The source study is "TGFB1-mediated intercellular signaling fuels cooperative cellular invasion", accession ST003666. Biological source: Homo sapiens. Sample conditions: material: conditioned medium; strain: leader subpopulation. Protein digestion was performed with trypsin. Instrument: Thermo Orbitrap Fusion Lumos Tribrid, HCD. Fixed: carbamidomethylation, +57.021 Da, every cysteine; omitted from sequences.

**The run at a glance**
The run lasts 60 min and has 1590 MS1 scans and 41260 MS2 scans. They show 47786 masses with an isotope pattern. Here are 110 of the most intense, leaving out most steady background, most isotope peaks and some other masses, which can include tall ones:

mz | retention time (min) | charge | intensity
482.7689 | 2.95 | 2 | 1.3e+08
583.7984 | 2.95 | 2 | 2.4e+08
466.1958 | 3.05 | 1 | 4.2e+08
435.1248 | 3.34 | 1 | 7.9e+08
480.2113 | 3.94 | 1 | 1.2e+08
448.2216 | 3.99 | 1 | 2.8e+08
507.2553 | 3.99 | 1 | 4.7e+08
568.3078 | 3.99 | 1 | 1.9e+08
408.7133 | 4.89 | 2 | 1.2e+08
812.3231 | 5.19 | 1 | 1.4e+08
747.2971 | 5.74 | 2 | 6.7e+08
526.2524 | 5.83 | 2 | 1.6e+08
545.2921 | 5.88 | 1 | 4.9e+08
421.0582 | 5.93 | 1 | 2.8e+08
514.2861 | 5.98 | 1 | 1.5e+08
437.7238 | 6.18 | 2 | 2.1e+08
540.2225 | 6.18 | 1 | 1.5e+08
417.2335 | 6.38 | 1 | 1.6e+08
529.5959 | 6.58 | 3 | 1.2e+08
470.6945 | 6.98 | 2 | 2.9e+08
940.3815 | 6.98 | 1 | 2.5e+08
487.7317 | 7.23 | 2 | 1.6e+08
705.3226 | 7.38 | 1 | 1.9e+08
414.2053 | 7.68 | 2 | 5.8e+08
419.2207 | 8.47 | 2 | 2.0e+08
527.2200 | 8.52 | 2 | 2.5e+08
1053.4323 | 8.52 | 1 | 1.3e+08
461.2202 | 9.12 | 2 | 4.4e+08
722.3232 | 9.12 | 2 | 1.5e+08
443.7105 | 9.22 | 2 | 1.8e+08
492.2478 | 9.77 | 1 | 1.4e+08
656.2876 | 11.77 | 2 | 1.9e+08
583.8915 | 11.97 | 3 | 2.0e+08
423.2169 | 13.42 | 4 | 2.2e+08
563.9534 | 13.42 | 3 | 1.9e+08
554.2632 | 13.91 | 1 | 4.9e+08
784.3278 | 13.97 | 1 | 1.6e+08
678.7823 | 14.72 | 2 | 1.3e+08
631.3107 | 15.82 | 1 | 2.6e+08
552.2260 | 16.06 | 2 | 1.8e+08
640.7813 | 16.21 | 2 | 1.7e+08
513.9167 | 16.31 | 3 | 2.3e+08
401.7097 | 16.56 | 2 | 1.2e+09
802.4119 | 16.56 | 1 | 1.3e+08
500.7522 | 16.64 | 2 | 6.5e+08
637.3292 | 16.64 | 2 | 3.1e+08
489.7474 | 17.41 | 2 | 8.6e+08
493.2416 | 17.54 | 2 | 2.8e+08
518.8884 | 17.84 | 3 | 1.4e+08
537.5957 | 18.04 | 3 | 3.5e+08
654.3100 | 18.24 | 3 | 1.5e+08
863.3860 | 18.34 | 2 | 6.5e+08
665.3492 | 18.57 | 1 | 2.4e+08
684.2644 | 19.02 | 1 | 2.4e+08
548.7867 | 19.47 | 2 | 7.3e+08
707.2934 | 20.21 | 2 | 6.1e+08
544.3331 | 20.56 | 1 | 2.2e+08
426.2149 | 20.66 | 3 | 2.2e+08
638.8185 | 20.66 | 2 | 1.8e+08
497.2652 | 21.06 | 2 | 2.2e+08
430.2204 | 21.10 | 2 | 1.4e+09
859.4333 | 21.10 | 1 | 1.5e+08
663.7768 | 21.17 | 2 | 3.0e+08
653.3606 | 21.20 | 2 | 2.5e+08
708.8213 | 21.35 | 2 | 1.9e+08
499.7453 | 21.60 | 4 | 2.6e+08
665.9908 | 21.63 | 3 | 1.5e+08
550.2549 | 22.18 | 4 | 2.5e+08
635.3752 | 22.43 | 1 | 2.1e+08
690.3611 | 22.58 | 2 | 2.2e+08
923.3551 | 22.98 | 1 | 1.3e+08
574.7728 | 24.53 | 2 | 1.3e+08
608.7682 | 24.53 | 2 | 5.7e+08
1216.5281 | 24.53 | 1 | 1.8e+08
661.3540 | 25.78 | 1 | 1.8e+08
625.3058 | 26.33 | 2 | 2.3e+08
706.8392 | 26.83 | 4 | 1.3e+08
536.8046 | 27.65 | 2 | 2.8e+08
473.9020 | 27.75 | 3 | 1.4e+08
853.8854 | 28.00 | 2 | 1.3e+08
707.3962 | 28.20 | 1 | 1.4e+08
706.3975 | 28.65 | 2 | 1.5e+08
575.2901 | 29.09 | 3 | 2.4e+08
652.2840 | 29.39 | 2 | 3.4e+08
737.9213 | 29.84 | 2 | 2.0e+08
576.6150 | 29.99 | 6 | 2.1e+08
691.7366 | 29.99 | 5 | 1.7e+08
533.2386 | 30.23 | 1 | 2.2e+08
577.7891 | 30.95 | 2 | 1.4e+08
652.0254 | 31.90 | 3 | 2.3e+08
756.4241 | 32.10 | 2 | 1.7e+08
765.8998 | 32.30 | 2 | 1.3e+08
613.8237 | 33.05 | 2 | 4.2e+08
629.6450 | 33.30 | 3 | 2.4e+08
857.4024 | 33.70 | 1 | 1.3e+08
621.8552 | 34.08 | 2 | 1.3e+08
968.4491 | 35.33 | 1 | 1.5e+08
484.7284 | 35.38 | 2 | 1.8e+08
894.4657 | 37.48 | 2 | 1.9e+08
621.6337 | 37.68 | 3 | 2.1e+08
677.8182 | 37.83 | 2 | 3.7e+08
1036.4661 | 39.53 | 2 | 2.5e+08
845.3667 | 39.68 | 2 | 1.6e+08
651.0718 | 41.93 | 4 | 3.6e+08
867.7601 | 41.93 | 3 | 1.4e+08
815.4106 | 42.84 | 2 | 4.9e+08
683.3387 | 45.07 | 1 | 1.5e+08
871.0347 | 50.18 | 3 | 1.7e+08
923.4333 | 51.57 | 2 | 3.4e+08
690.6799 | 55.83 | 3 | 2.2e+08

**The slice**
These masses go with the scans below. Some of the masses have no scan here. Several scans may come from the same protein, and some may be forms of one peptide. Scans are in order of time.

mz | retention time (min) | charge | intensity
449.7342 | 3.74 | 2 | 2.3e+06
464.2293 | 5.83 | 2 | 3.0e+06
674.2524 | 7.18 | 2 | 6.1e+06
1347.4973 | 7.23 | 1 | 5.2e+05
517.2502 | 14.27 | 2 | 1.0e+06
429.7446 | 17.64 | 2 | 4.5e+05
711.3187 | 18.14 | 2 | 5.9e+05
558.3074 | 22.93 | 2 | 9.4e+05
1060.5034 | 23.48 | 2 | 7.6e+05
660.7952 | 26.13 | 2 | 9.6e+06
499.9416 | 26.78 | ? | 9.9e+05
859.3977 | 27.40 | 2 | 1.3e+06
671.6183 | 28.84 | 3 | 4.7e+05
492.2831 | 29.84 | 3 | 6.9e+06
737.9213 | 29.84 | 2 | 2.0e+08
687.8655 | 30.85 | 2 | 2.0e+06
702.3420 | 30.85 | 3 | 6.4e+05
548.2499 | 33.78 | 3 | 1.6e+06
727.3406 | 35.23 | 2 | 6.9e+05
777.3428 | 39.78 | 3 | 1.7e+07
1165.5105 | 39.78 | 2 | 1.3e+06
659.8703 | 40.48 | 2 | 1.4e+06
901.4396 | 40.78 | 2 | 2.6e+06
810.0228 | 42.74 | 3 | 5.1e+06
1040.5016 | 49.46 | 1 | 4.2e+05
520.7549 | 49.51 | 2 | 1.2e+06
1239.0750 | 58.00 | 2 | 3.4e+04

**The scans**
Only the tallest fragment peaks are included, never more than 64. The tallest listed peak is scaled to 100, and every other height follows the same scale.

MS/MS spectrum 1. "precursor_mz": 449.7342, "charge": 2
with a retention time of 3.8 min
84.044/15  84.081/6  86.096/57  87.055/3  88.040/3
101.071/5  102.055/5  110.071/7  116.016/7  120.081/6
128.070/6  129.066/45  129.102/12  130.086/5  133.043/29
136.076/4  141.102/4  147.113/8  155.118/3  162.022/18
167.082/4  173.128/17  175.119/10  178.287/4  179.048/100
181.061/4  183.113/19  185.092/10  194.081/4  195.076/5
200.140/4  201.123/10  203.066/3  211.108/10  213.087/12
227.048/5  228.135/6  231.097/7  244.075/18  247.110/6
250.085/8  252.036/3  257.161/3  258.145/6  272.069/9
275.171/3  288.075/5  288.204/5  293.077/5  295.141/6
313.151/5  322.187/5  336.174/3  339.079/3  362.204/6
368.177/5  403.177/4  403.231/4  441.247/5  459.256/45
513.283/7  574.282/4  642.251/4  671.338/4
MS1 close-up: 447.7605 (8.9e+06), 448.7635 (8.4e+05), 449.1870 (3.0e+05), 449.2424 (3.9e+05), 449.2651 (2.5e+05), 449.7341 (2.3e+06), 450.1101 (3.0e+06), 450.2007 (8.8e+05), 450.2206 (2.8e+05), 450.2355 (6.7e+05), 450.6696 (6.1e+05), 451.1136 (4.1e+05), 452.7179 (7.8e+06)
Annotated peaks: 147.113 y1 +K | 275.171 y2 +Q | 362.204 y3 +S | 459.256 y4 +P | 574.282 y5 +D | 671.338 y6 +P | 336.174 y6++ | 228.135 b2 +LN | 129.102 y1-H2O | 130.086 y1-NH3 | 257.161 y2-H2O | 258.145 y2-NH3 | 441.247 y4-H2O | 211.108 b2-NH3 | 200.140 a2 | 295.141 int(PSQ-H2O) | 313.151 int(PSQ) | 84.044 Imm-Q-NH3 | 84.081 Imm-K-NH3 | 86.096 Imm-L/I | 87.055 Imm-N | 88.040 Imm-D | 101.071 Imm-Q
ID: LNPDPSQK 0.99
Protein: Osteopontin (SPP1, P10451)

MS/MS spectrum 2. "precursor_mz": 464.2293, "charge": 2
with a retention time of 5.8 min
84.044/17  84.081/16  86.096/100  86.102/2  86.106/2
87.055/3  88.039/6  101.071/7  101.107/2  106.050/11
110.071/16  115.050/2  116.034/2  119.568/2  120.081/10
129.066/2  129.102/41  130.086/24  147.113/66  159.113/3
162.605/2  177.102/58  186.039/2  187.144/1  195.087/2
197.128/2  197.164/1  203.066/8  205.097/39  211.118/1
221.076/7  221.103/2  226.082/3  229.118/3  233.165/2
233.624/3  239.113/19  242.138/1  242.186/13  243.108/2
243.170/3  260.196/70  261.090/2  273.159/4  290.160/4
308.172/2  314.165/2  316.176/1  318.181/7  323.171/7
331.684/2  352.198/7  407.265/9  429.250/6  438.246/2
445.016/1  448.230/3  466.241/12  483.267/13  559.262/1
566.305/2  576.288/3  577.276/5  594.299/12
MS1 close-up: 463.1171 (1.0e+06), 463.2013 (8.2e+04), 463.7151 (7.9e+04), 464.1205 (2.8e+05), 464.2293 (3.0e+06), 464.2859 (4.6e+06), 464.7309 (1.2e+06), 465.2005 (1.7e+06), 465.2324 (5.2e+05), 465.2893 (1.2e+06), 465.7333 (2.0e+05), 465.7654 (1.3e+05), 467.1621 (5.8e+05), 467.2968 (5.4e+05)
Annotated peaks: 106.050 y1 +S | 221.076 y2 +D | 239.113 b2 +HT | 352.198 b3 +L | 466.241 b4 +N | 233.624 b4++ | 594.299 b5 +Q | 88.039 y1-H2O | 203.066 y2-H2O | 221.103 b2-H2O | 448.230 b4-H2O | 576.288 b5-H2O | 577.276 b5-NH3 | 211.118 a2 | 438.246 a4 | 566.305 a5 | 84.044 Imm-Q-NH3 | 86.096 Imm-L/I | 87.055 Imm-N | 101.071 Imm-Q | 110.071 Imm-H
ID: HTLNQIDS 0.99
Protein: Alpha-2-HS-glycoprotein (AHSG, P12763, Bos taurus), a common contaminant

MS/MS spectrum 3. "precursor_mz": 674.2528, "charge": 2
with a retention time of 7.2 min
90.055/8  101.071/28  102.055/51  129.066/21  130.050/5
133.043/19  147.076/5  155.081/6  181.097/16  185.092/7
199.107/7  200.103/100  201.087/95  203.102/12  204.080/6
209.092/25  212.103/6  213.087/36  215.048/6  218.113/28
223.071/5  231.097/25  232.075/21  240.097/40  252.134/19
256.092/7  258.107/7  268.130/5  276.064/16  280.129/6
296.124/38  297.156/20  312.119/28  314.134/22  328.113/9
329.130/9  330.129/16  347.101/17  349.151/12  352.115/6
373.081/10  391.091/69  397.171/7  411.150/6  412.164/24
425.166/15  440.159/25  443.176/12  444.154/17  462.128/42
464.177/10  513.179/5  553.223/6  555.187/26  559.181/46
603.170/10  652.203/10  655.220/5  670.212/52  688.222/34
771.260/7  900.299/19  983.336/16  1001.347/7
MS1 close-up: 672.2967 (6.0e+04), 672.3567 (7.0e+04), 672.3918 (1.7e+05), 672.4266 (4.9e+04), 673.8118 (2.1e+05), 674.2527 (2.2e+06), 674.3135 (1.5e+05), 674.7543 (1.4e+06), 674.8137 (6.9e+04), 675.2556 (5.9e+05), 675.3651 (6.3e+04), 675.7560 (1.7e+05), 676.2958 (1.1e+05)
Annotated peaks: 90.055 y1 +A | 218.113 y2 +Q | 688.222 b6 | 900.299 b8 +PD | 1001.347 b9 +T | 200.103 y2-H2O | 201.087 y2-NH3 | 330.129 y3-NH3 | 209.092 b2-H2O | 280.129 b3-H2O | 440.159 b4-H2O | 555.187 b5-H2O | 670.212 b6-H2O | 983.336 b9-H2O | 102.055 a1 | 199.107 a2 | 296.124 int(PDT-H2O) | 314.134 int(PDT) | 328.113 int(DDP) | 347.101 int(ACD) | 391.091 int(CDD) | 443.176 int(PDTE) | 444.154 int(PACD) | 462.128 int(ACDD) | 559.181 int(PACDD) | 101.071 Imm-Q | 133.043 Imm-C(cam)
ID: EPACDDPDTEQA 0.90
Protein: Alpha-2-HS-glycoprotein (AHSG, P12763, Bos taurus), a common contaminant

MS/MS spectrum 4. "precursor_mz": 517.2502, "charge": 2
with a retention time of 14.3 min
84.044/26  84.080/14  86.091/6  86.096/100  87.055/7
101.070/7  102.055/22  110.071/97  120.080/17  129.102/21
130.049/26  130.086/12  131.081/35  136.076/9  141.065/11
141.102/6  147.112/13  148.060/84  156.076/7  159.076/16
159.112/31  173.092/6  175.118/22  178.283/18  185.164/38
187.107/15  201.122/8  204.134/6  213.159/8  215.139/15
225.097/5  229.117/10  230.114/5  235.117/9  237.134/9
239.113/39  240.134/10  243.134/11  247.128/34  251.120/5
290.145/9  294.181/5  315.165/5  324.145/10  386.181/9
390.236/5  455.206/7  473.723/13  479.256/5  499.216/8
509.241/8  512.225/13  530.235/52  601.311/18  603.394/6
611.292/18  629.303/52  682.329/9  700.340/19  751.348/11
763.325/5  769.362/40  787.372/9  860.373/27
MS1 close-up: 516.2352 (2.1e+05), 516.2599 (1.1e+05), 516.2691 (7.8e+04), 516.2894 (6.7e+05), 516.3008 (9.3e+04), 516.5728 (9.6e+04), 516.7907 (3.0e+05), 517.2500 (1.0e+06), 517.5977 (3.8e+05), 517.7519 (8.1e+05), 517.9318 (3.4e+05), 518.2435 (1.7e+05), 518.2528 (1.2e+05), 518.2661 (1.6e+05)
Annotated peaks: 148.060 y1 +E | 247.128 y2 +V | 239.113 b2 +HT | 386.181 b3 +F | 530.235 b5 +SG | 629.303 b6 +V | 700.340 b7 +A | 787.372 b8 +S | 130.049 y1-H2O | 229.117 y2-H2O | 455.206 b4-H2O | 512.225 b5-H2O | 611.292 b6-H2O | 682.329 b7-H2O | 769.362 b8-H2O | 601.311 a6 | 131.081 int(AS-CO) | 141.065 int(AS-H2O) | 159.076 int(AS) | 159.112 int(SV-CO) | 187.107 int(SV) | 315.165 int(SGVA) | 84.044 Imm-E-H2O | 102.055 Imm-E | 110.071 Imm-H | 120.080 Imm-F
ID: HTFSGVASVE 0.99
Protein: Alpha-2-HS-glycoprotein (AHSG, P12763, Bos taurus), a common contaminant

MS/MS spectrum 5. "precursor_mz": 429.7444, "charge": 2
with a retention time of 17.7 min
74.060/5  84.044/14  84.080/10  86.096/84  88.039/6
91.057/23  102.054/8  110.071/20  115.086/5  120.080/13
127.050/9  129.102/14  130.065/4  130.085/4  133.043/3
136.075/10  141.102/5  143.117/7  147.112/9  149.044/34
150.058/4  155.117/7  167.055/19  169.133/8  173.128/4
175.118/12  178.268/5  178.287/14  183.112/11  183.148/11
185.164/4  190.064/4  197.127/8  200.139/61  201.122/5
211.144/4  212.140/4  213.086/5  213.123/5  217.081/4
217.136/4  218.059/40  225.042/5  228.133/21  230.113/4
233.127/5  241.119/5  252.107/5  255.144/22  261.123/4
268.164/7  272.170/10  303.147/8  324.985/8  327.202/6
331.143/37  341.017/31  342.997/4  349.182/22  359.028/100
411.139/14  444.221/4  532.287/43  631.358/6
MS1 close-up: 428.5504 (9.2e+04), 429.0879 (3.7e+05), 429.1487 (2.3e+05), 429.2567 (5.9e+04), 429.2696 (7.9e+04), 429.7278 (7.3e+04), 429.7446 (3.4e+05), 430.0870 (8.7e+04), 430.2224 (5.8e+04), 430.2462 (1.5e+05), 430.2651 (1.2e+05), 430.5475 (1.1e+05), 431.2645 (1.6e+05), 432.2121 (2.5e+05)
Annotated peaks: 175.118 y1 +R | 272.170 y2 +P | 532.287 y4 +PY | 631.358 y5 +V | 228.133 b2 +NL | 327.202 b3 +V | 255.144 y2-NH3 | 200.139 a2 | 86.096 Imm-L/I | 136.075 Imm-Y
ID: NLVPYPR 0.75
Protein: Tubulin alpha-1A chain (TUBA1A, Q71U36) (or a close relative), if the peptide is right

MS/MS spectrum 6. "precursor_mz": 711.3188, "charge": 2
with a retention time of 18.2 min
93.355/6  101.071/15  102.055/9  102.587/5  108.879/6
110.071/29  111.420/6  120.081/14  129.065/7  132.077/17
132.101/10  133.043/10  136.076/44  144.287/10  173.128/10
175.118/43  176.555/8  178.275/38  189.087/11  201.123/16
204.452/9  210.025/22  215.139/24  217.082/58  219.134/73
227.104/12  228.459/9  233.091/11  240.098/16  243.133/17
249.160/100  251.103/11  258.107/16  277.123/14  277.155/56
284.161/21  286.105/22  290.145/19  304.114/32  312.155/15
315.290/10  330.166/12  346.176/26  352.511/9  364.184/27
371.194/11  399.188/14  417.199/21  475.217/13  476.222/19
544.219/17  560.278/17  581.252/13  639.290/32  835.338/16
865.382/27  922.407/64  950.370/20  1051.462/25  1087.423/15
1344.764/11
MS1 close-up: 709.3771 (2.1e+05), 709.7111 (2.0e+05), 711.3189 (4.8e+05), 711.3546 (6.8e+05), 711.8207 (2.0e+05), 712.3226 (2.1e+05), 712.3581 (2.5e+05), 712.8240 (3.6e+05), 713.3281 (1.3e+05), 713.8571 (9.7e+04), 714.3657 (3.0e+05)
Annotated peaks: 175.118 y1 +R | 290.145 y2 +D | 476.222 y3 +W | 639.290 y4 +Y | 865.382 y6 +PE | 922.407 y7 +G | 1051.462 y8 +E | 243.133 b2 +IE | 371.194 b3 +Q | 581.252 y9-H2O++ | 215.139 a2 | 101.071 Imm-Q | 102.055 Imm-E | 136.076 Imm-Y
ID: IEQEGPEYWDR 0.99
Protein: HLA class I histocompatibility antigen, B alpha chain (HLA-B, P01889)

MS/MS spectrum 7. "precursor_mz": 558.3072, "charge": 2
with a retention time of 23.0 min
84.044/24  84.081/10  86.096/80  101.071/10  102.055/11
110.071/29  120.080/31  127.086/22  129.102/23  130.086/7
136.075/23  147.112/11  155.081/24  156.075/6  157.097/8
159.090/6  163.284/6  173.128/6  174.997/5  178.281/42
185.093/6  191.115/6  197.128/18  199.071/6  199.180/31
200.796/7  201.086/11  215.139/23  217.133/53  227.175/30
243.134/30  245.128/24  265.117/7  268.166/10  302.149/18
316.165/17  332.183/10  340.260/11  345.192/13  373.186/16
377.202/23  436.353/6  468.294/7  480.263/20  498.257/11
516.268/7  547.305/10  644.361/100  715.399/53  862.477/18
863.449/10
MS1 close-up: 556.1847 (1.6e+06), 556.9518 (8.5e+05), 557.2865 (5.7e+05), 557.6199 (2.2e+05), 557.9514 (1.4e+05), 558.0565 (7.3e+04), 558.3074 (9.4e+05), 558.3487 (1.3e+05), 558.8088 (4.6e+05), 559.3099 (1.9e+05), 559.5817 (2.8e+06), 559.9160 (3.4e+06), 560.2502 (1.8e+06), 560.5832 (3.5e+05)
Annotated peaks: 147.112 y1 +K | 377.202 y3 +TE | 547.305 y5 +GI | 644.361 y6 +P | 715.399 y7 +A | 480.263 y9++ +PF | 157.097 b2 +VG | 130.086 y1-NH3 | 129.102 a2 | 268.166 int(PGI) | 302.149 int(GPF) | 316.165 int(PFA) | 373.186 int(GPFA) | 498.257 int(PGITE) | 84.044 Imm-E-H2O | 84.081 Imm-K-NH3 | 86.096 Imm-L/I | 102.055 Imm-E | 120.080 Imm-F
ID: VGPFAPGITEK 0.99
Protein: Perilipin-3 (PLIN3, O60664)

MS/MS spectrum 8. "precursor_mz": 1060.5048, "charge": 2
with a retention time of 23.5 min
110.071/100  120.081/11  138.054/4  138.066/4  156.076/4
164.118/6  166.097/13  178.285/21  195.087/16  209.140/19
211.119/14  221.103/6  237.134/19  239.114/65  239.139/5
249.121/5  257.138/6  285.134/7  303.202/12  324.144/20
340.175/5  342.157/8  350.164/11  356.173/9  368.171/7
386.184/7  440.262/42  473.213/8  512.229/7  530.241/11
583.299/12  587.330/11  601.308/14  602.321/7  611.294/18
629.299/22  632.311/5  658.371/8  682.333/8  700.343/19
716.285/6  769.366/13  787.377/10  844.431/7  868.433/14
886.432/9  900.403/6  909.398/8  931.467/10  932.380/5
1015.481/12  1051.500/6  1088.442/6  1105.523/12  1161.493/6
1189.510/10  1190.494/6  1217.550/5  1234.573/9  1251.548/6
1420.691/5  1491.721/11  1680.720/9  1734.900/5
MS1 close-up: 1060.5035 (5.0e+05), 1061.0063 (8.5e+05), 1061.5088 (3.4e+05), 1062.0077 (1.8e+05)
Against scan 4, this peptide measures about 1086.51 Da heavier. The peaks in common include scan 4's b2, b3, b5, b6, b7 and b8. Shifted by that mass: scan 4's y1 to 1234.573 (y12 here).
Annotated peaks: 303.202 y3 +VGK | 440.262 y4 +H | 587.330 y5 +F | 658.371 y6 +A | 844.431 y8 +GE | 931.467 y9 +S | 1105.523 y11 +SS | 1234.573 y12 +E | 1420.691 y14 +SV | 1491.721 y15 +A | 239.114 b2 +HT | 386.184 b3 +F | 473.213 b4 +S | 530.241 b5 +G | 629.299 b6 +V | 700.343 b7 +A | 787.377 b8 +S | 886.432 b9 +V | 1015.481 b10 +E | 1680.720 b17 | 909.398 b18++ +H | 1217.550 y12-NH3 | 221.103 b2-H2O | 368.171 b3-H2O | 512.229 b5-H2O | 611.294 b6-H2O | 682.333 b7-H2O | 769.366 b8-H2O | 868.433 b9-H2O | 900.403 b18-H2O++ | 211.119 a2 | 601.308 a6 | 1051.500 prec-H2O++ | 209.140 int(HV-CO) | 237.134 int(HV) | 249.121 int(TF) | 257.138 int(FH-CO) | 285.134 int(FH) | 356.173 int(AFH) | 110.071 Imm-H | 120.081 Imm-F
ID: HTFSGVASVESSSGEAFHVGK 0.99
Protein: Alpha-2-HS-glycoprotein (AHSG, P12763, Bos taurus), a common contaminant

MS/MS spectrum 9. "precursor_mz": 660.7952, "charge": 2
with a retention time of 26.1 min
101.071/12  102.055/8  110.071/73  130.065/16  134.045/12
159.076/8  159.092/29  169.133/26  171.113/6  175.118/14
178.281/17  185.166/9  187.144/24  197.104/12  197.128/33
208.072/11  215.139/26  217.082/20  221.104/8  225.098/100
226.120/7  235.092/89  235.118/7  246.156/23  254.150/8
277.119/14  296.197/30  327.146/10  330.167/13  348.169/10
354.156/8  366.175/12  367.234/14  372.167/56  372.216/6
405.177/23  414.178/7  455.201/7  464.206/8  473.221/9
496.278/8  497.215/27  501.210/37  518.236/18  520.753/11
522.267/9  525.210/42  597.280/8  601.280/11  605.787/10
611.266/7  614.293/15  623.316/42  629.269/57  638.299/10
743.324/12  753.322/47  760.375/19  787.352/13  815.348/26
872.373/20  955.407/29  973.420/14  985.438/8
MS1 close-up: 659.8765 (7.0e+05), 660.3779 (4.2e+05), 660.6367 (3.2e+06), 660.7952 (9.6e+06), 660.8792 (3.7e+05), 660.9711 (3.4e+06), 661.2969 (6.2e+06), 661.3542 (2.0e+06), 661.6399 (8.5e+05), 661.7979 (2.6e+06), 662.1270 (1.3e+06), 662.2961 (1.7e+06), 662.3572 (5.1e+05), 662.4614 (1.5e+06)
Annotated peaks: 134.045 y1 +D | 235.092 y2 +T | 225.098 b2 +SH | 372.167 b3 +F | 501.210 b4 +E | 629.269 b5 +Q | 815.348 b6 +W | 872.373 b7 +G | 973.420 b8 +T | 217.082 y2-H2O | 330.167 y3-H2O | 354.156 b3-H2O | 955.407 b8-H2O | 197.104 a2 | 787.352 a6 | 159.076 int(GT) | 187.144 int(TL-CO) | 197.128 int(TL-H2O) | 215.139 int(TL) | 277.119 int(FE) | 405.177 int(FEQ) | 414.178 int(HFE) | 101.071 Imm-Q | 102.055 Imm-E | 110.071 Imm-H | 159.092 Imm-W
ID: SHFEQWGTLTD 0.99
Protein: Heterogeneous nuclear ribonucleoprotein A1 (HNRNPA1, P09651) (or a close relative)

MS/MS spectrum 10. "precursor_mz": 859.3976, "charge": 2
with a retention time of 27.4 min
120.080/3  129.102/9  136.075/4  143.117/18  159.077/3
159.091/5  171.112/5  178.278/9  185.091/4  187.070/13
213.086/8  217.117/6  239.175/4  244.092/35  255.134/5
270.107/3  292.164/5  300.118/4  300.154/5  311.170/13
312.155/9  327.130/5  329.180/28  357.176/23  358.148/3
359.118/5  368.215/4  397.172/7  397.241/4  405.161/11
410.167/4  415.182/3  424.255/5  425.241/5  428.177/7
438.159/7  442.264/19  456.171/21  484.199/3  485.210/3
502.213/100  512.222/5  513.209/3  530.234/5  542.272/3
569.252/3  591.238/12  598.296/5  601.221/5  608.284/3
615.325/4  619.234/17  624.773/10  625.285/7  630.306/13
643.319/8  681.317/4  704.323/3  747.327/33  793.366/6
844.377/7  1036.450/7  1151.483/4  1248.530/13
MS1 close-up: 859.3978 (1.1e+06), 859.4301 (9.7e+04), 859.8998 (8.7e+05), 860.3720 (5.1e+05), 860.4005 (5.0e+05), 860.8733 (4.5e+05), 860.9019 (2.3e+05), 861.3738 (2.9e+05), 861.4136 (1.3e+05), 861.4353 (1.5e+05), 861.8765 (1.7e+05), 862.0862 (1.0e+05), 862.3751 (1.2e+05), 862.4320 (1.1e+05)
Annotated peaks: 405.161 y4 | 502.213 y5 +P | 630.306 y6 +K | 793.366 y7 +Y | 1036.450 y10 +GGE | 1151.483 y11 +D | 1248.530 y12 +P | 624.773 y12++ | 681.317 y13++ +L | 187.070 b2 +GE | 244.092 b3 +G | 357.176 b4 +I | 484.199 y5-H2O | 159.077 a2 | 329.180 a4 | 143.117 int(GI-CO) | 171.112 int(GI) | 185.091 int(PS) | 213.086 int(PD) | 270.107 int(PDG) | 292.164 int(YK) | 300.118 int(PSD) | 300.154 int(EGI) | 327.130 int(PDGG) | 359.118 int(DGGE) | 397.172 int(PPSD) | 456.171 int(PDGGE) | 619.234 int(PDGGEY) | 136.075 Imm-Y
ID: GEGILPDGGEYKPPSDS 0.99
Protein: Epsilon-sarcoglycan (SGCE, O43556)

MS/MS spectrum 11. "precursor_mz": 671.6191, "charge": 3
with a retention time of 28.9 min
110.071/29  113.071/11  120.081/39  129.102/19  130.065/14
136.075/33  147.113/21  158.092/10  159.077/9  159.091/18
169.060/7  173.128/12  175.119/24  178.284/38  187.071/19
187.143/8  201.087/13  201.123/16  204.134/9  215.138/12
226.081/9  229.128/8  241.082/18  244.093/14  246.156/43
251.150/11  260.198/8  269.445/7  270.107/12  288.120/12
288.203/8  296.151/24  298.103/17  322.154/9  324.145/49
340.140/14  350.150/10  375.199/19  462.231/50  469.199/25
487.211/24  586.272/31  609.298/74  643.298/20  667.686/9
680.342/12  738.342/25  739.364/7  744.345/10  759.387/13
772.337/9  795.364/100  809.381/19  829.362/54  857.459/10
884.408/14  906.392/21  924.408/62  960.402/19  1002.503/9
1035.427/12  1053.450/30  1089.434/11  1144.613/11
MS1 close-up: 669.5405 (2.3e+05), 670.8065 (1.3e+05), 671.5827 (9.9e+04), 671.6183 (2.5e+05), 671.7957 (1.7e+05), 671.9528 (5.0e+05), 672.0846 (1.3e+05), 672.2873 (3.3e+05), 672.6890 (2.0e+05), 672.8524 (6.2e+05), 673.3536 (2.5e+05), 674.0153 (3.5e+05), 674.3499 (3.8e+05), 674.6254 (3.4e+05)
Annotated peaks: 175.119 y1 +R | 246.156 y2 +A | 375.199 y3 +E | 462.231 y4 +S | 609.298 y5 +F | 738.342 y6 +E | 795.364 y7 +G | 924.408 y8 +E | 1053.450 y9 +E | 324.145 b2 +HW | 487.211 b3 +Y | 586.272 b4 +V | 643.298 b5 +G | 322.154 b5++ | 772.337 b6 +E | 829.362 b7 +G | 960.402 b8 +M | 1089.434 b9 +E | 158.092 y1-NH3 | 229.128 y2-NH3 | 906.392 y8-H2O | 1035.427 y9-H2O | 469.199 b3-H2O | 296.151 a2 | 744.345 a6 | 159.077 int(GE-CO) | 169.060 int(GE-H2O) | 187.071 int(GE) | 201.087 int(EA) | 226.081 int(GEG-H2O) | 244.093 int(GEG) | 270.107 int(SEA-H2O) | 288.120 int(SEA) | 350.150 int(WY) | 110.071 Imm-H | 120.081 Imm-F | 136.075 Imm-Y | 159.091 Imm-W
ID: HWYVGEGMEEGEFSEAR 0.99
Protein: Tubulin alpha-1A chain (TUBA1A, Q71U36) (or a close relative)

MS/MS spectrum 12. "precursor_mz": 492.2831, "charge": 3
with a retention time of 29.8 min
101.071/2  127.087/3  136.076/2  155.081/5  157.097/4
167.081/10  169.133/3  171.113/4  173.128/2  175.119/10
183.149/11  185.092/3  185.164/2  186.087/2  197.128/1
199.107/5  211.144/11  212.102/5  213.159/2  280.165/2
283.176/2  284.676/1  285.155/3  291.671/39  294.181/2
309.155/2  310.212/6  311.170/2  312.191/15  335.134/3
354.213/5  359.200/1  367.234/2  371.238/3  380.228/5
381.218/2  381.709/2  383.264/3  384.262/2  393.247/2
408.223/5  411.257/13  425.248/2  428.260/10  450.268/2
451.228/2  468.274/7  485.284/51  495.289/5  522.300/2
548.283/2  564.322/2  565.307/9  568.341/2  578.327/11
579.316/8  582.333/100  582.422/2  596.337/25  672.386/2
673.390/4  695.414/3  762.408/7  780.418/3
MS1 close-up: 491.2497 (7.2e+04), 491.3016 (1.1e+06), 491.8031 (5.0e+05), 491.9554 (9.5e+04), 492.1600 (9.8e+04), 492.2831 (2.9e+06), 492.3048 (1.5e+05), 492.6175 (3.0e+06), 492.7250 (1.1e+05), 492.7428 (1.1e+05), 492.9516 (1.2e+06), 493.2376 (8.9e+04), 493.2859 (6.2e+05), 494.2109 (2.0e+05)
Annotated peaks: 175.119 y1 +R | 371.238 y3 +PV | 428.260 y4 +G | 485.284 y5 +G | 582.333 y6 +P | 291.671 y6++ | 695.414 y7 +I | 199.107 b2 +TP | 312.191 b3 +I | 411.257 b4 +V | 468.274 b5 +G | 596.337 b6 +Q | 780.418 b8 +PS | 354.213 y3-NH3 | 565.307 y6-NH3 | 294.181 b3-H2O | 393.247 b4-H2O | 450.268 b5-H2O | 578.327 b6-H2O | 579.316 b6-NH3 | 762.408 b8-H2O | 171.113 a2 | 383.264 a4 | 568.341 a6 | 127.087 int(PG-CO) | 155.081 int(PG) | 157.097 int(VG) | 167.081 int(PS-H2O) | 169.133 int(PV-CO) | 183.149 int(PI-CO) | 185.092 int(PS) | 185.164 int(IV-CO) | 186.087 int(GQ) | 197.128 int(PV) | 211.144 int(PI) | 212.102 int(PGG) | 213.159 int(IV) | 285.155 int(VGQ) | 309.155 int(PGGP) | 310.212 int(PIV) | 311.170 int(GGPV) | 367.234 int(PIVG) | 408.223 int(PGGPV) | 495.289 int(PIVGQ) | 101.071 Imm-Q
ID: TPIVGQPSIPGGPVR 0.99
Protein: Alpha-2-HS-glycoprotein (AHSG, P12763, Bos taurus), a common contaminant

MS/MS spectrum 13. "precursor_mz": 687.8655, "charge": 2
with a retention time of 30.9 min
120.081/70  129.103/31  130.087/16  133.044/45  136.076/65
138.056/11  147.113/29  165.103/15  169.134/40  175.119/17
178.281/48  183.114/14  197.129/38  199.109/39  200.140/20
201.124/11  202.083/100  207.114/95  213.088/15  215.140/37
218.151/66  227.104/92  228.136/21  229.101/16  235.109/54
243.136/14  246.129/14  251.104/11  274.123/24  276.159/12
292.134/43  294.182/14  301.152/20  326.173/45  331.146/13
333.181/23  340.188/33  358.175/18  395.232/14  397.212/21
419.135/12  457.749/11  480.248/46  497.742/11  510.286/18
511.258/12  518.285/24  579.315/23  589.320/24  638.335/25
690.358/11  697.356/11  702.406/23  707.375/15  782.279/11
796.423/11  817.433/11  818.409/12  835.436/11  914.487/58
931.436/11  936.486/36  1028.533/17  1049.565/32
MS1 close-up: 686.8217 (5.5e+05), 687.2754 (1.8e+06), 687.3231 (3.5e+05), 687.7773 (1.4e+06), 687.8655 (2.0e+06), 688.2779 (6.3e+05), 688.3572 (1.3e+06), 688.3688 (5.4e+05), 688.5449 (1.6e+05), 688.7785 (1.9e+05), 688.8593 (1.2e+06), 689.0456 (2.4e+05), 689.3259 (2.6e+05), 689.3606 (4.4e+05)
Annotated peaks: 147.113 y1 +K | 218.151 y2 +A | 333.181 y3 +D | 480.248 y4 +F | 579.315 y5 +V | 707.375 y6 +Q | 835.436 y7 +Q | 936.486 y8 +T | 1049.565 y9 +L | 638.335 y11++ +PE | 197.129 b2 +VP | 326.173 b3 +E | 796.423 b7 | 129.103 y1-H2O | 130.087 y1-NH3 | 200.140 y2-H2O | 201.124 y2-NH3 | 817.433 y7-H2O | 818.409 y7-NH3 | 169.134 a2 | 340.188 int(PEL) | 358.175 int(TQQ) | 697.356 int(PELTQQ) | 120.081 Imm-F
ID: VPELTQQVFDAK 0.99
Protein: Tubulin beta chain (TUBB, P07437)

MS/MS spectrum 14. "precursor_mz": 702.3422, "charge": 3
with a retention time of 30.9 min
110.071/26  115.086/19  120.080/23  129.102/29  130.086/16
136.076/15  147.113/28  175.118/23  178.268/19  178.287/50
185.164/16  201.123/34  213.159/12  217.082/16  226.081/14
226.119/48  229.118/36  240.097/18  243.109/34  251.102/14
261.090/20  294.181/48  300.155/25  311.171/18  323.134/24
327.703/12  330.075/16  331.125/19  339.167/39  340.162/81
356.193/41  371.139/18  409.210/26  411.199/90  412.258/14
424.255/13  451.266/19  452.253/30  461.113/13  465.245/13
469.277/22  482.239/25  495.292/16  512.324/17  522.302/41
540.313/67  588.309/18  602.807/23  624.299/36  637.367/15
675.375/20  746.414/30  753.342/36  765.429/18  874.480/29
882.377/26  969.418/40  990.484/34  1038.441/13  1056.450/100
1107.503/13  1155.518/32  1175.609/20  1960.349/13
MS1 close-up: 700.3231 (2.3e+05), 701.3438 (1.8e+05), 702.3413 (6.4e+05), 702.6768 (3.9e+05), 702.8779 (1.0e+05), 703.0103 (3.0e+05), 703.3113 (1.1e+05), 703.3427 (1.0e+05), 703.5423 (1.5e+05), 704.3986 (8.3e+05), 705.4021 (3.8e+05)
Annotated peaks: 147.113 y1 +K | 294.181 y2 +F | 409.210 y3 +D | 624.299 y5 +TN | 753.342 y6 +E | 882.377 y7 +E | 969.418 y8 +S | 1056.450 y9 +S | 1155.518 y10 +V | 243.109 b2 +QN | 356.193 b3 +L | 469.277 b4 +L | 540.313 b5 +A | 637.367 b6 +P | 765.429 b7 +Q | 129.102 y1-H2O | 130.086 y1-NH3 | 1038.441 y9-H2O | 226.081 b2-NH3 | 339.167 b3-NH3 | 451.266 b4-H2O | 452.253 b4-NH3 | 522.302 b5-H2O | 217.082 int(SE) | 226.119 int(PQ) | 331.125 int(TND) | 340.162 int(PQN) | 411.199 int(APQN) | 412.258 int(NLLA) | 120.080 Imm-F
ID: QNLLAPQNAVSSEETNDFK 0.99
Protein: Osteopontin (SPP1, P10451)

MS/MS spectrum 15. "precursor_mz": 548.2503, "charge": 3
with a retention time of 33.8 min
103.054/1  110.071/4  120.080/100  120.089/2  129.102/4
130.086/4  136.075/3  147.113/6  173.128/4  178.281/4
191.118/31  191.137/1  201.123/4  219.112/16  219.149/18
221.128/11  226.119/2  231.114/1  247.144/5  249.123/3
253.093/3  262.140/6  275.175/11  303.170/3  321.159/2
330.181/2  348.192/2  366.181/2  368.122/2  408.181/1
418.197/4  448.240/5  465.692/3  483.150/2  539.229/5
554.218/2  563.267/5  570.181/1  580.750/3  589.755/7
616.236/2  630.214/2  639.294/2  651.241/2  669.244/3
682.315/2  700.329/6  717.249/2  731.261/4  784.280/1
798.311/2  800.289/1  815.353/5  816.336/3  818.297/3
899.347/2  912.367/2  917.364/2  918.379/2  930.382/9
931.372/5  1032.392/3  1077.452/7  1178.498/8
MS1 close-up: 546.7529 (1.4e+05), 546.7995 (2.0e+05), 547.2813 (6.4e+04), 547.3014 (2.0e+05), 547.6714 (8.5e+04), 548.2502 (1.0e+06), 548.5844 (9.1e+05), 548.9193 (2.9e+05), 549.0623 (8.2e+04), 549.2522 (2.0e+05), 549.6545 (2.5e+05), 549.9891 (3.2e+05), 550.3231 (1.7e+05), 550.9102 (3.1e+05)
Annotated peaks: 147.113 y1 +K | 262.140 y2 +D | 448.240 y4 +SV | 563.267 y5 +D | 700.329 y6 +H | 815.353 y7 +D | 408.181 y7++ | 930.382 y8 +D | 465.692 y8++ | 1077.452 y9 +F | 539.229 y9++ | 1178.498 y10 +T | 589.755 y10++ | 639.294 y11++ +V | 219.112 b2 +FA | 366.181 b3 +F | 129.102 y1-H2O | 130.086 y1-NH3 | 682.315 y6-H2O | 912.367 y8-H2O | 580.750 y10-H2O++ | 191.118 a2 | 173.128 int(VT-CO) | 201.123 int(VT) | 219.149 int(FV-CO) | 221.128 int(TF-CO) | 231.114 int(TF-H2O) | 247.144 int(FV) | 249.123 int(TF) | 253.093 int(DH) | 330.181 int(FVT-H2O) | 348.192 int(FVT) | 368.122 int(DDH) | 483.150 int(DDHD) | 110.071 Imm-H | 120.080 Imm-F
ID: FAFVTFDDHDSVDK 0.99
Protein: Heterogeneous nuclear ribonucleoprotein A1 (HNRNPA1, P09651) (or a close relative)

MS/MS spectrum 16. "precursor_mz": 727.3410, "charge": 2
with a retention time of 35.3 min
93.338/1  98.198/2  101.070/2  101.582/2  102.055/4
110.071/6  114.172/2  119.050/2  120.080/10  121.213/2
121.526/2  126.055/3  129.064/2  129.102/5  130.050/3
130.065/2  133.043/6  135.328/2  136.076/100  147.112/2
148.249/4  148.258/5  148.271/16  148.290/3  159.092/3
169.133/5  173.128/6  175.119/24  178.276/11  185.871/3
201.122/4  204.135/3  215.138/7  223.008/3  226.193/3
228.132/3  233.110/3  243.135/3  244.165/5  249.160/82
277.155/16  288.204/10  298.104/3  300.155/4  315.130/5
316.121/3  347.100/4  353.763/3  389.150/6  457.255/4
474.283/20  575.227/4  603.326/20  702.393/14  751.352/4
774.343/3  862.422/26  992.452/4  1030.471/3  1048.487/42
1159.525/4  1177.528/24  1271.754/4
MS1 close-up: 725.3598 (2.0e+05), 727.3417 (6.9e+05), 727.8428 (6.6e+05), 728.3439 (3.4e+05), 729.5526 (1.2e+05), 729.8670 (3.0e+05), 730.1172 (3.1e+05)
Annotated peaks: 175.119 y1 +R | 288.204 y2 +L | 474.283 y3 +W | 603.326 y4 +E | 702.393 y5 +V | 862.422 y6 +C | 1048.487 y8 +GE | 1177.528 y9 +E | 277.155 b2 +YL | 457.255 y3-NH3 | 1030.471 y8-H2O | 1159.525 y9-H2O | 249.160 a2 | 215.138 int(LE-CO) | 243.135 int(LE) | 300.155 int(LEG) | 347.100 int(GEC) | 389.150 int(ECV) | 575.227 int(CVEW) | 102.055 Imm-E | 133.043 Imm-C(cam) | 136.076 Imm-Y | 159.092 Imm-W
ID: YLEGECVEWLR 0.99
Protein: HLA class I histocompatibility antigen, B alpha chain (HLA-B, P01889)

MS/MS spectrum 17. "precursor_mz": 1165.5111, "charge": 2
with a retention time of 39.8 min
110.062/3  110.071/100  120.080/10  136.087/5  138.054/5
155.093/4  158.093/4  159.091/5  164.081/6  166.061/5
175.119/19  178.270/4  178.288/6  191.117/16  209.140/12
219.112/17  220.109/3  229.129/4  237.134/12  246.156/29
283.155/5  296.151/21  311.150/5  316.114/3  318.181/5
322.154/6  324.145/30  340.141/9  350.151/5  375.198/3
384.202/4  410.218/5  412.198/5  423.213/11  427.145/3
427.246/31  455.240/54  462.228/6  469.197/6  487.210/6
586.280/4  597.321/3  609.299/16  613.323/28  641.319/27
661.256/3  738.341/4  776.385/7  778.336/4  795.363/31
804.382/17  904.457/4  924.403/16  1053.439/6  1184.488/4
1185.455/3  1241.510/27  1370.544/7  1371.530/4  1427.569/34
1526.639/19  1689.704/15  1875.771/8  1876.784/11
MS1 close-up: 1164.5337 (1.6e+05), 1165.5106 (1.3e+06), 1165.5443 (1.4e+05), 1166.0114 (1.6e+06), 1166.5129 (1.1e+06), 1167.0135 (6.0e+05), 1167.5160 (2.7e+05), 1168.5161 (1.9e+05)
Compared with scan 11, the neutral mass is about 317.17 Da heavier. Shared peaks include that scan's y2, y3, y4, y5, y6, y7, y8 and y9. Shifted by that mass: that scan's b2 to 641.319 (b5 here), b3 to 804.382 (b6 here).
Annotated peaks: 175.119 y1 +R | 246.156 y2 +A | 375.198 y3 +E | 462.228 y4 +S | 609.299 y5 +F | 738.341 y6 +E | 795.363 y7 +G | 924.403 y8 +E | 1053.439 y9 +E | 1184.488 y10 +M | 1241.510 y11 +G | 1370.544 y12 +E | 1427.569 y13 +G | 1526.639 y14 +V | 1689.704 y15 +Y | 1875.771 y16 +W | 219.112 b2 +AF | 318.181 b3 +V | 455.240 b4 +H | 641.319 b5 +W | 804.382 b6 +Y | 158.093 y1-NH3 | 229.129 y2-NH3 | 778.336 y7-NH3 | 191.117 a2 | 427.246 a4 | 613.323 a5 | 776.385 a6 | 209.140 int(VH-CO) | 237.134 int(VH) | 296.151 int(HW-CO) | 316.114 int(EEG) | 322.154 int(WY-CO) | 324.145 int(HW) | 350.151 int(WY) | 384.202 int(FVH) | 423.213 int(VHW) | 487.210 int(HWY) | 586.280 int(VHWY) | 110.071 Imm-H | 120.080 Imm-F | 159.091 Imm-W | 1876.784 y16 13C
ID: AFVHWYVGEGMEEGEFSEAR 0.99
Protein: Tubulin alpha-1A chain (TUBA1A, Q71U36) (or a close relative)

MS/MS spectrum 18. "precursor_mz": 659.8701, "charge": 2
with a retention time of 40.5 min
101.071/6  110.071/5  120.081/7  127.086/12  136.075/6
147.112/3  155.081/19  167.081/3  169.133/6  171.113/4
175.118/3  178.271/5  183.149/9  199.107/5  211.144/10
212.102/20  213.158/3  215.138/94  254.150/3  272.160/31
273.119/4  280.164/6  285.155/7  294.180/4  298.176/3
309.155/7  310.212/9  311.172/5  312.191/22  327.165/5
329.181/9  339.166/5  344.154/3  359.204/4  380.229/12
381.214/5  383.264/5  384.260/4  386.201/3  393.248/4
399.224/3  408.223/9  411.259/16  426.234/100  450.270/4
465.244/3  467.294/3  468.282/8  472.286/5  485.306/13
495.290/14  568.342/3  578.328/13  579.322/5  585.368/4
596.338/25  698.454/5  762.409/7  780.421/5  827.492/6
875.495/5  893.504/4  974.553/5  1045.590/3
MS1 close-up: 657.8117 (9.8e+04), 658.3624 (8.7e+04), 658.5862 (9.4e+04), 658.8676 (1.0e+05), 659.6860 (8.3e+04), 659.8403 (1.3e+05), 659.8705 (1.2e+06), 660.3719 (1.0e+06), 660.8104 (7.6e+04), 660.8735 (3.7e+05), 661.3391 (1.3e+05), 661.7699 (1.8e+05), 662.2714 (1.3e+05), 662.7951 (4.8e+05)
Compared with scan 12, this peptide measures about 156.10 Da lighter. The peaks in common include that scan's b2, b3, b4, b5, b6 and b8. Shifted by that mass: that scan's y3 to 215.138 (y2 here), y4 to 272.160 (y3 here), y5 to 329.181 (y4 here), y6 to 426.234 (y5 here).
Annotated peaks: 215.138 y2 +PV | 272.160 y3 +G | 329.181 y4 +G | 426.234 y5 +P | 199.107 b2 +TP | 312.191 b3 +I | 411.259 b4 +V | 468.282 b5 +G | 596.338 b6 +Q | 780.421 b8 +PS | 893.504 b9 +I | 254.150 y3-H2O | 311.172 y4-H2O | 294.180 b3-H2O | 393.248 b4-H2O | 450.270 b5-H2O | 578.328 b6-H2O | 762.409 b8-H2O | 875.495 b9-H2O | 171.113 a2 | 383.264 a4 | 568.342 a6 | 127.086 int(PG-CO) | 155.081 int(PG) | 183.149 int(PI-CO) | 211.144 int(PI) | 212.102 int(PGG) | 213.158 int(IV) | 280.164 int(PSI-H2O) | 285.155 int(VGQ) | 298.176 int(PSI) | 309.155 int(PGGP) | 310.212 int(PIV) | 495.290 int(PIVGQ) | 101.071 Imm-Q
ID: TPIVGQPSIPGGPV 0.99
Protein: Alpha-2-HS-glycoprotein (AHSG, P12763, Bos taurus), a common contaminant

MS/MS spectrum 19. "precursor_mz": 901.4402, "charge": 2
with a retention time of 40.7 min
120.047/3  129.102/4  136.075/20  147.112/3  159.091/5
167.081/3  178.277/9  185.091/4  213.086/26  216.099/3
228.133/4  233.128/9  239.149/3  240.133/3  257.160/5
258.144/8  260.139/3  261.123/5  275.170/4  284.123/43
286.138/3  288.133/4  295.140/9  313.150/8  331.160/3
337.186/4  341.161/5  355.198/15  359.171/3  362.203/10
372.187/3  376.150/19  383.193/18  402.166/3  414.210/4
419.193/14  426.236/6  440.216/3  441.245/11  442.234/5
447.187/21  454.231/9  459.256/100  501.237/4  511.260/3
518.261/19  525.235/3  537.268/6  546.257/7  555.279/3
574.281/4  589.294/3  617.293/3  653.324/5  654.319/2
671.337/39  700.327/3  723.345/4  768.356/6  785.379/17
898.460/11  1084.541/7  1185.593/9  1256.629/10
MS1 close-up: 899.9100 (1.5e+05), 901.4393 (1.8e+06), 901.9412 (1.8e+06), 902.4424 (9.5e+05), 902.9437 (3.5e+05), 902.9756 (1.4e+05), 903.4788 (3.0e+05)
Relative to scan 1, this peptide measures about 903.41 Da heavier. The peaks in common include scan 1's y1, y2, y3, y4, y5 and y6.
Annotated peaks: 147.112 y1 +K | 275.170 y2 +Q | 362.203 y3 +S | 459.256 y4 +P | 574.281 y5 +D | 671.337 y6 +P | 785.379 y7 +N | 898.460 y8 +L | 1084.541 y9 +W | 1185.593 y10 +T | 1256.629 y11 +A | 261.123 b2 +YP | 376.150 b3 +D | 447.187 b4 +A | 546.257 b5 +V | 617.293 b6 +A | 129.102 y1-H2O | 257.160 y2-H2O | 258.144 y2-NH3 | 441.245 y4-H2O | 442.234 y4-NH3 | 653.324 y6-H2O | 768.356 y7-NH3 | 700.327 b7-H2O | 233.128 a2 | 419.193 a4 | 518.261 a5 | 589.294 a6 | 167.081 int(PS-H2O) | 185.091 int(PS) | 213.086 int(PD) | 216.099 int(SQ) | 228.133 int(LN) | 260.139 int(TW-CO) | 284.123 int(PDA) | 286.138 int(DAV) | 288.133 int(TW) | 295.140 int(PSQ-H2O) | 313.150 int(PSQ) | 341.161 int(ATW-H2O) | 359.171 int(ATW) | 383.193 int(PDAV) | 414.210 int(WLN) | 440.216 int(LNPD) | 454.231 int(PDAVA) | 555.279 int(PDAVAT) | 136.075 Imm-Y | 159.091 Imm-W
ID: YPDAVATWLNPDPSQK 0.99
Protein: Osteopontin (SPP1, P10451)

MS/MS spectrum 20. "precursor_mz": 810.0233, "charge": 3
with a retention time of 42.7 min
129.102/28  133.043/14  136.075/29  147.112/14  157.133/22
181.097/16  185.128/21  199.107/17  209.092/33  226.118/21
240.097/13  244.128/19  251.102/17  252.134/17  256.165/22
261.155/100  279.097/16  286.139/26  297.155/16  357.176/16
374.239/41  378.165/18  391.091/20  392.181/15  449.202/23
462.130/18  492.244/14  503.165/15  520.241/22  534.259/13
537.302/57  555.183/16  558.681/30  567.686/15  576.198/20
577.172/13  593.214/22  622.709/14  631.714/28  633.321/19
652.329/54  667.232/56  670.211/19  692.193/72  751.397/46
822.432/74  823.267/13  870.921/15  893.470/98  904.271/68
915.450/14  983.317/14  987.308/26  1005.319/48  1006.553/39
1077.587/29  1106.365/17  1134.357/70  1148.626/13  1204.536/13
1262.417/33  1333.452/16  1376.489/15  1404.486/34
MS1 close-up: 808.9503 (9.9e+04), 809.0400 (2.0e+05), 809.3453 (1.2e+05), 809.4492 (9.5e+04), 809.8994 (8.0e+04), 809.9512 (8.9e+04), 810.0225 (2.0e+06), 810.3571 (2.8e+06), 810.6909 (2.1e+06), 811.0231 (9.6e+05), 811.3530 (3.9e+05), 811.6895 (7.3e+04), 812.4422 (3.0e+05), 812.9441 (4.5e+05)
Annotated peaks: 147.112 y1 +K | 261.155 y2 +N | 374.239 y3 +I | 537.302 y4 +Y | 652.329 y5 +D | 751.397 y6 +V | 822.432 y7 +A | 893.470 y8 +A | 1006.553 y9 +L | 1077.587 y10 +A | 1148.626 y11 +A | 870.921 y16++ | 129.102 y1-H2O | 244.128 y2-NH3 | 209.092 b2-H2O | 555.183 b5-H2O | 670.211 b6-H2O | 904.271 b8-H2O | 1005.319 b9-H2O | 1134.357 b10-H2O | 1262.417 b11-H2O | 1333.452 b12-H2O | 1404.486 b13-H2O | 199.107 a2 | 157.133 int(AL-CO) | 185.128 int(AL) | 251.102 int(DY-CO) | 256.165 int(AAL) | 279.097 int(DY) | 286.139 int(AVD) | 357.176 int(AAVD) | 378.165 int(VDY) | 391.091 int(CDD) | 392.181 int(DYI) | 449.202 int(AVDY) | 462.130 int(ACDD) | 593.214 int(PD[Cation:Na]TEQ) | 133.043 Imm-C(cam) | 136.075 Imm-Y
ID: EPACDDPDTEQAALAAVDYINK with a sodium ion in place of a proton (+21.982 Da) (unlocalised) 0.90
Protein: Alpha-2-HS-glycoprotein (AHSG, P12763, Bos taurus), a common contaminant

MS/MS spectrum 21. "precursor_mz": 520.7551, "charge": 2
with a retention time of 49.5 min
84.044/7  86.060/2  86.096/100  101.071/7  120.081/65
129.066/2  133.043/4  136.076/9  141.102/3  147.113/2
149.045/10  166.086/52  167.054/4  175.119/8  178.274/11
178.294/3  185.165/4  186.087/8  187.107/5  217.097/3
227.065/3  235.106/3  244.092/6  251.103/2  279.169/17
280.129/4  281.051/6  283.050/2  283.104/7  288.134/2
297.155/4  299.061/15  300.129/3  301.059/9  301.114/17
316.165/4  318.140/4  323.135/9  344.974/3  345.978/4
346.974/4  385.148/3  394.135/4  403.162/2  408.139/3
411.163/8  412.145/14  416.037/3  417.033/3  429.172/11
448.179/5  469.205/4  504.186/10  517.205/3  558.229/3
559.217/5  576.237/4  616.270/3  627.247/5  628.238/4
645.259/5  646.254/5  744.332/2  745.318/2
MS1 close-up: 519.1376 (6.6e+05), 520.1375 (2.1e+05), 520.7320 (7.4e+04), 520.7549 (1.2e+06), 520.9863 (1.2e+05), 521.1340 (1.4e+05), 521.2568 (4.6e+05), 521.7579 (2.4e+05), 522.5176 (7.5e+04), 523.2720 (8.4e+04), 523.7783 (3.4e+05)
Annotated peaks: 166.086 y1 +F | 279.169 y2 +L | 244.092 b2 +QD | 301.114 b3 +G | 429.172 b4 +Q | 576.237 b5 +F | 227.065 b2-NH3 | 283.104 b3-H2O | 411.163 b4-H2O | 412.145 b4-NH3 | 558.229 b5-H2O | 559.217 b5-NH3 | 645.259 b6-H2O | 744.332 b7-H2O | 745.318 b7-NH3 | 101.071 a1 | 186.087 int(GQ) | 187.107 int(SV) | 217.097 int(FS-H2O) | 235.106 int(FS) | 448.179 int(DGQF) | 84.044 Imm-Q-NH3 | 86.096 Imm-L/I | 120.081 Imm-F
ID: QDGQFSVLF 0.99
Protein: Alpha-2-HS-glycoprotein (AHSG, P12763, Bos taurus), a common contaminant

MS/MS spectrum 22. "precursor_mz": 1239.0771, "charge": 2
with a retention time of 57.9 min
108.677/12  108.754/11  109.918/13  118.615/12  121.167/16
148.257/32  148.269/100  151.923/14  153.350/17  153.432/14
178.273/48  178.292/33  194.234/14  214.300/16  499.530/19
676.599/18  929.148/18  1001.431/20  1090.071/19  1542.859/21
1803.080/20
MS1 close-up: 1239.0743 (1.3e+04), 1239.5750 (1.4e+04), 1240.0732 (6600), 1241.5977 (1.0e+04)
Annotated peaks: nothing assigned
ID: no peptide assigned

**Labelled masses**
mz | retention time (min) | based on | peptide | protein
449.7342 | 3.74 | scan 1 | LNPDPSQK | SPP1
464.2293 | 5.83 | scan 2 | HTLNQIDS | AHSG of Bos taurus, a contaminant
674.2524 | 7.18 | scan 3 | EPACDDPDTEQA | AHSG of Bos taurus, a contaminant
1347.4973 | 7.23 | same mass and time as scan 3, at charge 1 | EPACDDPDTEQA | AHSG of Bos taurus, a contaminant
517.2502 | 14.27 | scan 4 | HTFSGVASVE | AHSG of Bos taurus, a contaminant
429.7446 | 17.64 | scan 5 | NLVPYPR (uncertain) | TUBA1A (or a close relative), if the peptide is right
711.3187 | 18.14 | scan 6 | IEQEGPEYWDR | HLA-B
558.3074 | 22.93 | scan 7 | VGPFAPGITEK | PLIN3
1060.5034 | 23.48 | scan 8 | HTFSGVASVESSSGEAFHVGK | AHSG of Bos taurus, a contaminant
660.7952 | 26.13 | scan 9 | SHFEQWGTLTD | HNRNPA1 (or a close relative)
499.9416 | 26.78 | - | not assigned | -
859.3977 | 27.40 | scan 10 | GEGILPDGGEYKPPSDS | SGCE
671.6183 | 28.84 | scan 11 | HWYVGEGMEEGEFSEAR | TUBA1A (or a close relative)
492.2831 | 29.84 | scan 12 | TPIVGQPSIPGGPVR | AHSG of Bos taurus, a contaminant
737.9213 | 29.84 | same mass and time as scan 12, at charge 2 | TPIVGQPSIPGGPVR | AHSG of Bos taurus, a contaminant
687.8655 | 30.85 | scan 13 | VPELTQQVFDAK | TUBB
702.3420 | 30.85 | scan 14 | QNLLAPQNAVSSEETNDFK | SPP1
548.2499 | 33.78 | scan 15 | FAFVTFDDHDSVDK | HNRNPA1 (or a close relative)
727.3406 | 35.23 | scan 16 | YLEGECVEWLR | HLA-B
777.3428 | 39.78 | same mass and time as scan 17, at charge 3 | AFVHWYVGEGMEEGEFSEAR | TUBA1A (or a close relative)
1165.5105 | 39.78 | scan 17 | AFVHWYVGEGMEEGEFSEAR | TUBA1A (or a close relative)
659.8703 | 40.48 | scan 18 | TPIVGQPSIPGGPV | AHSG of Bos taurus, a contaminant
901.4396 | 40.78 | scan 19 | YPDAVATWLNPDPSQK | SPP1
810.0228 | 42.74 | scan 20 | EPACDDPDTEQAALAAVDYINK + a sodium ion in place of a proton (+21.982 Da) (site open) | AHSG of Bos taurus, a contaminant
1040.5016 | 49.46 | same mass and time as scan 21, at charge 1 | QDGQFSVLF | AHSG of Bos taurus, a contaminant
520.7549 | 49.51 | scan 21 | QDGQFSVLF | AHSG of Bos taurus, a contaminant
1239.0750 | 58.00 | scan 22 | not assigned | -

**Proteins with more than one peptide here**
- Scans 1, 14 and 19: 3 peptides of Osteopontin (SPP1, P10451). These scans cover residues 36-70 of its 314 residues.
- Scans 2, 3, 4, 8, 12, 18, 20 and 21: 8 peptides of Alpha-2-HS-glycoprotein (AHSG, P12763, Bos taurus), a common contaminant. These scans cover residues 29-50, 58-65, 121-129 and 313-348 of its 359 residues.
- Scans 6 and 16: 2 peptides of HLA class I histocompatibility antigen, B alpha chain (HLA-B, P01889). These scans cover residues 76-86 and 183-193 of its 362 residues.
- Scans 9 and 15: 2 peptides of Heterogeneous nuclear ribonucleoprotein A1 (HNRNPA1, P09651). These scans cover residues 32-42 and 148-161 of its 372 residues. Each could also come from a close relative.
- Scans 11 and 17: 2 peptides of Tubulin alpha-1A chain (TUBA1A, Q71U36). These scans cover residues 403-422 of its 451 residues. Each could also come from a close relative. Scan 5 may belong here too.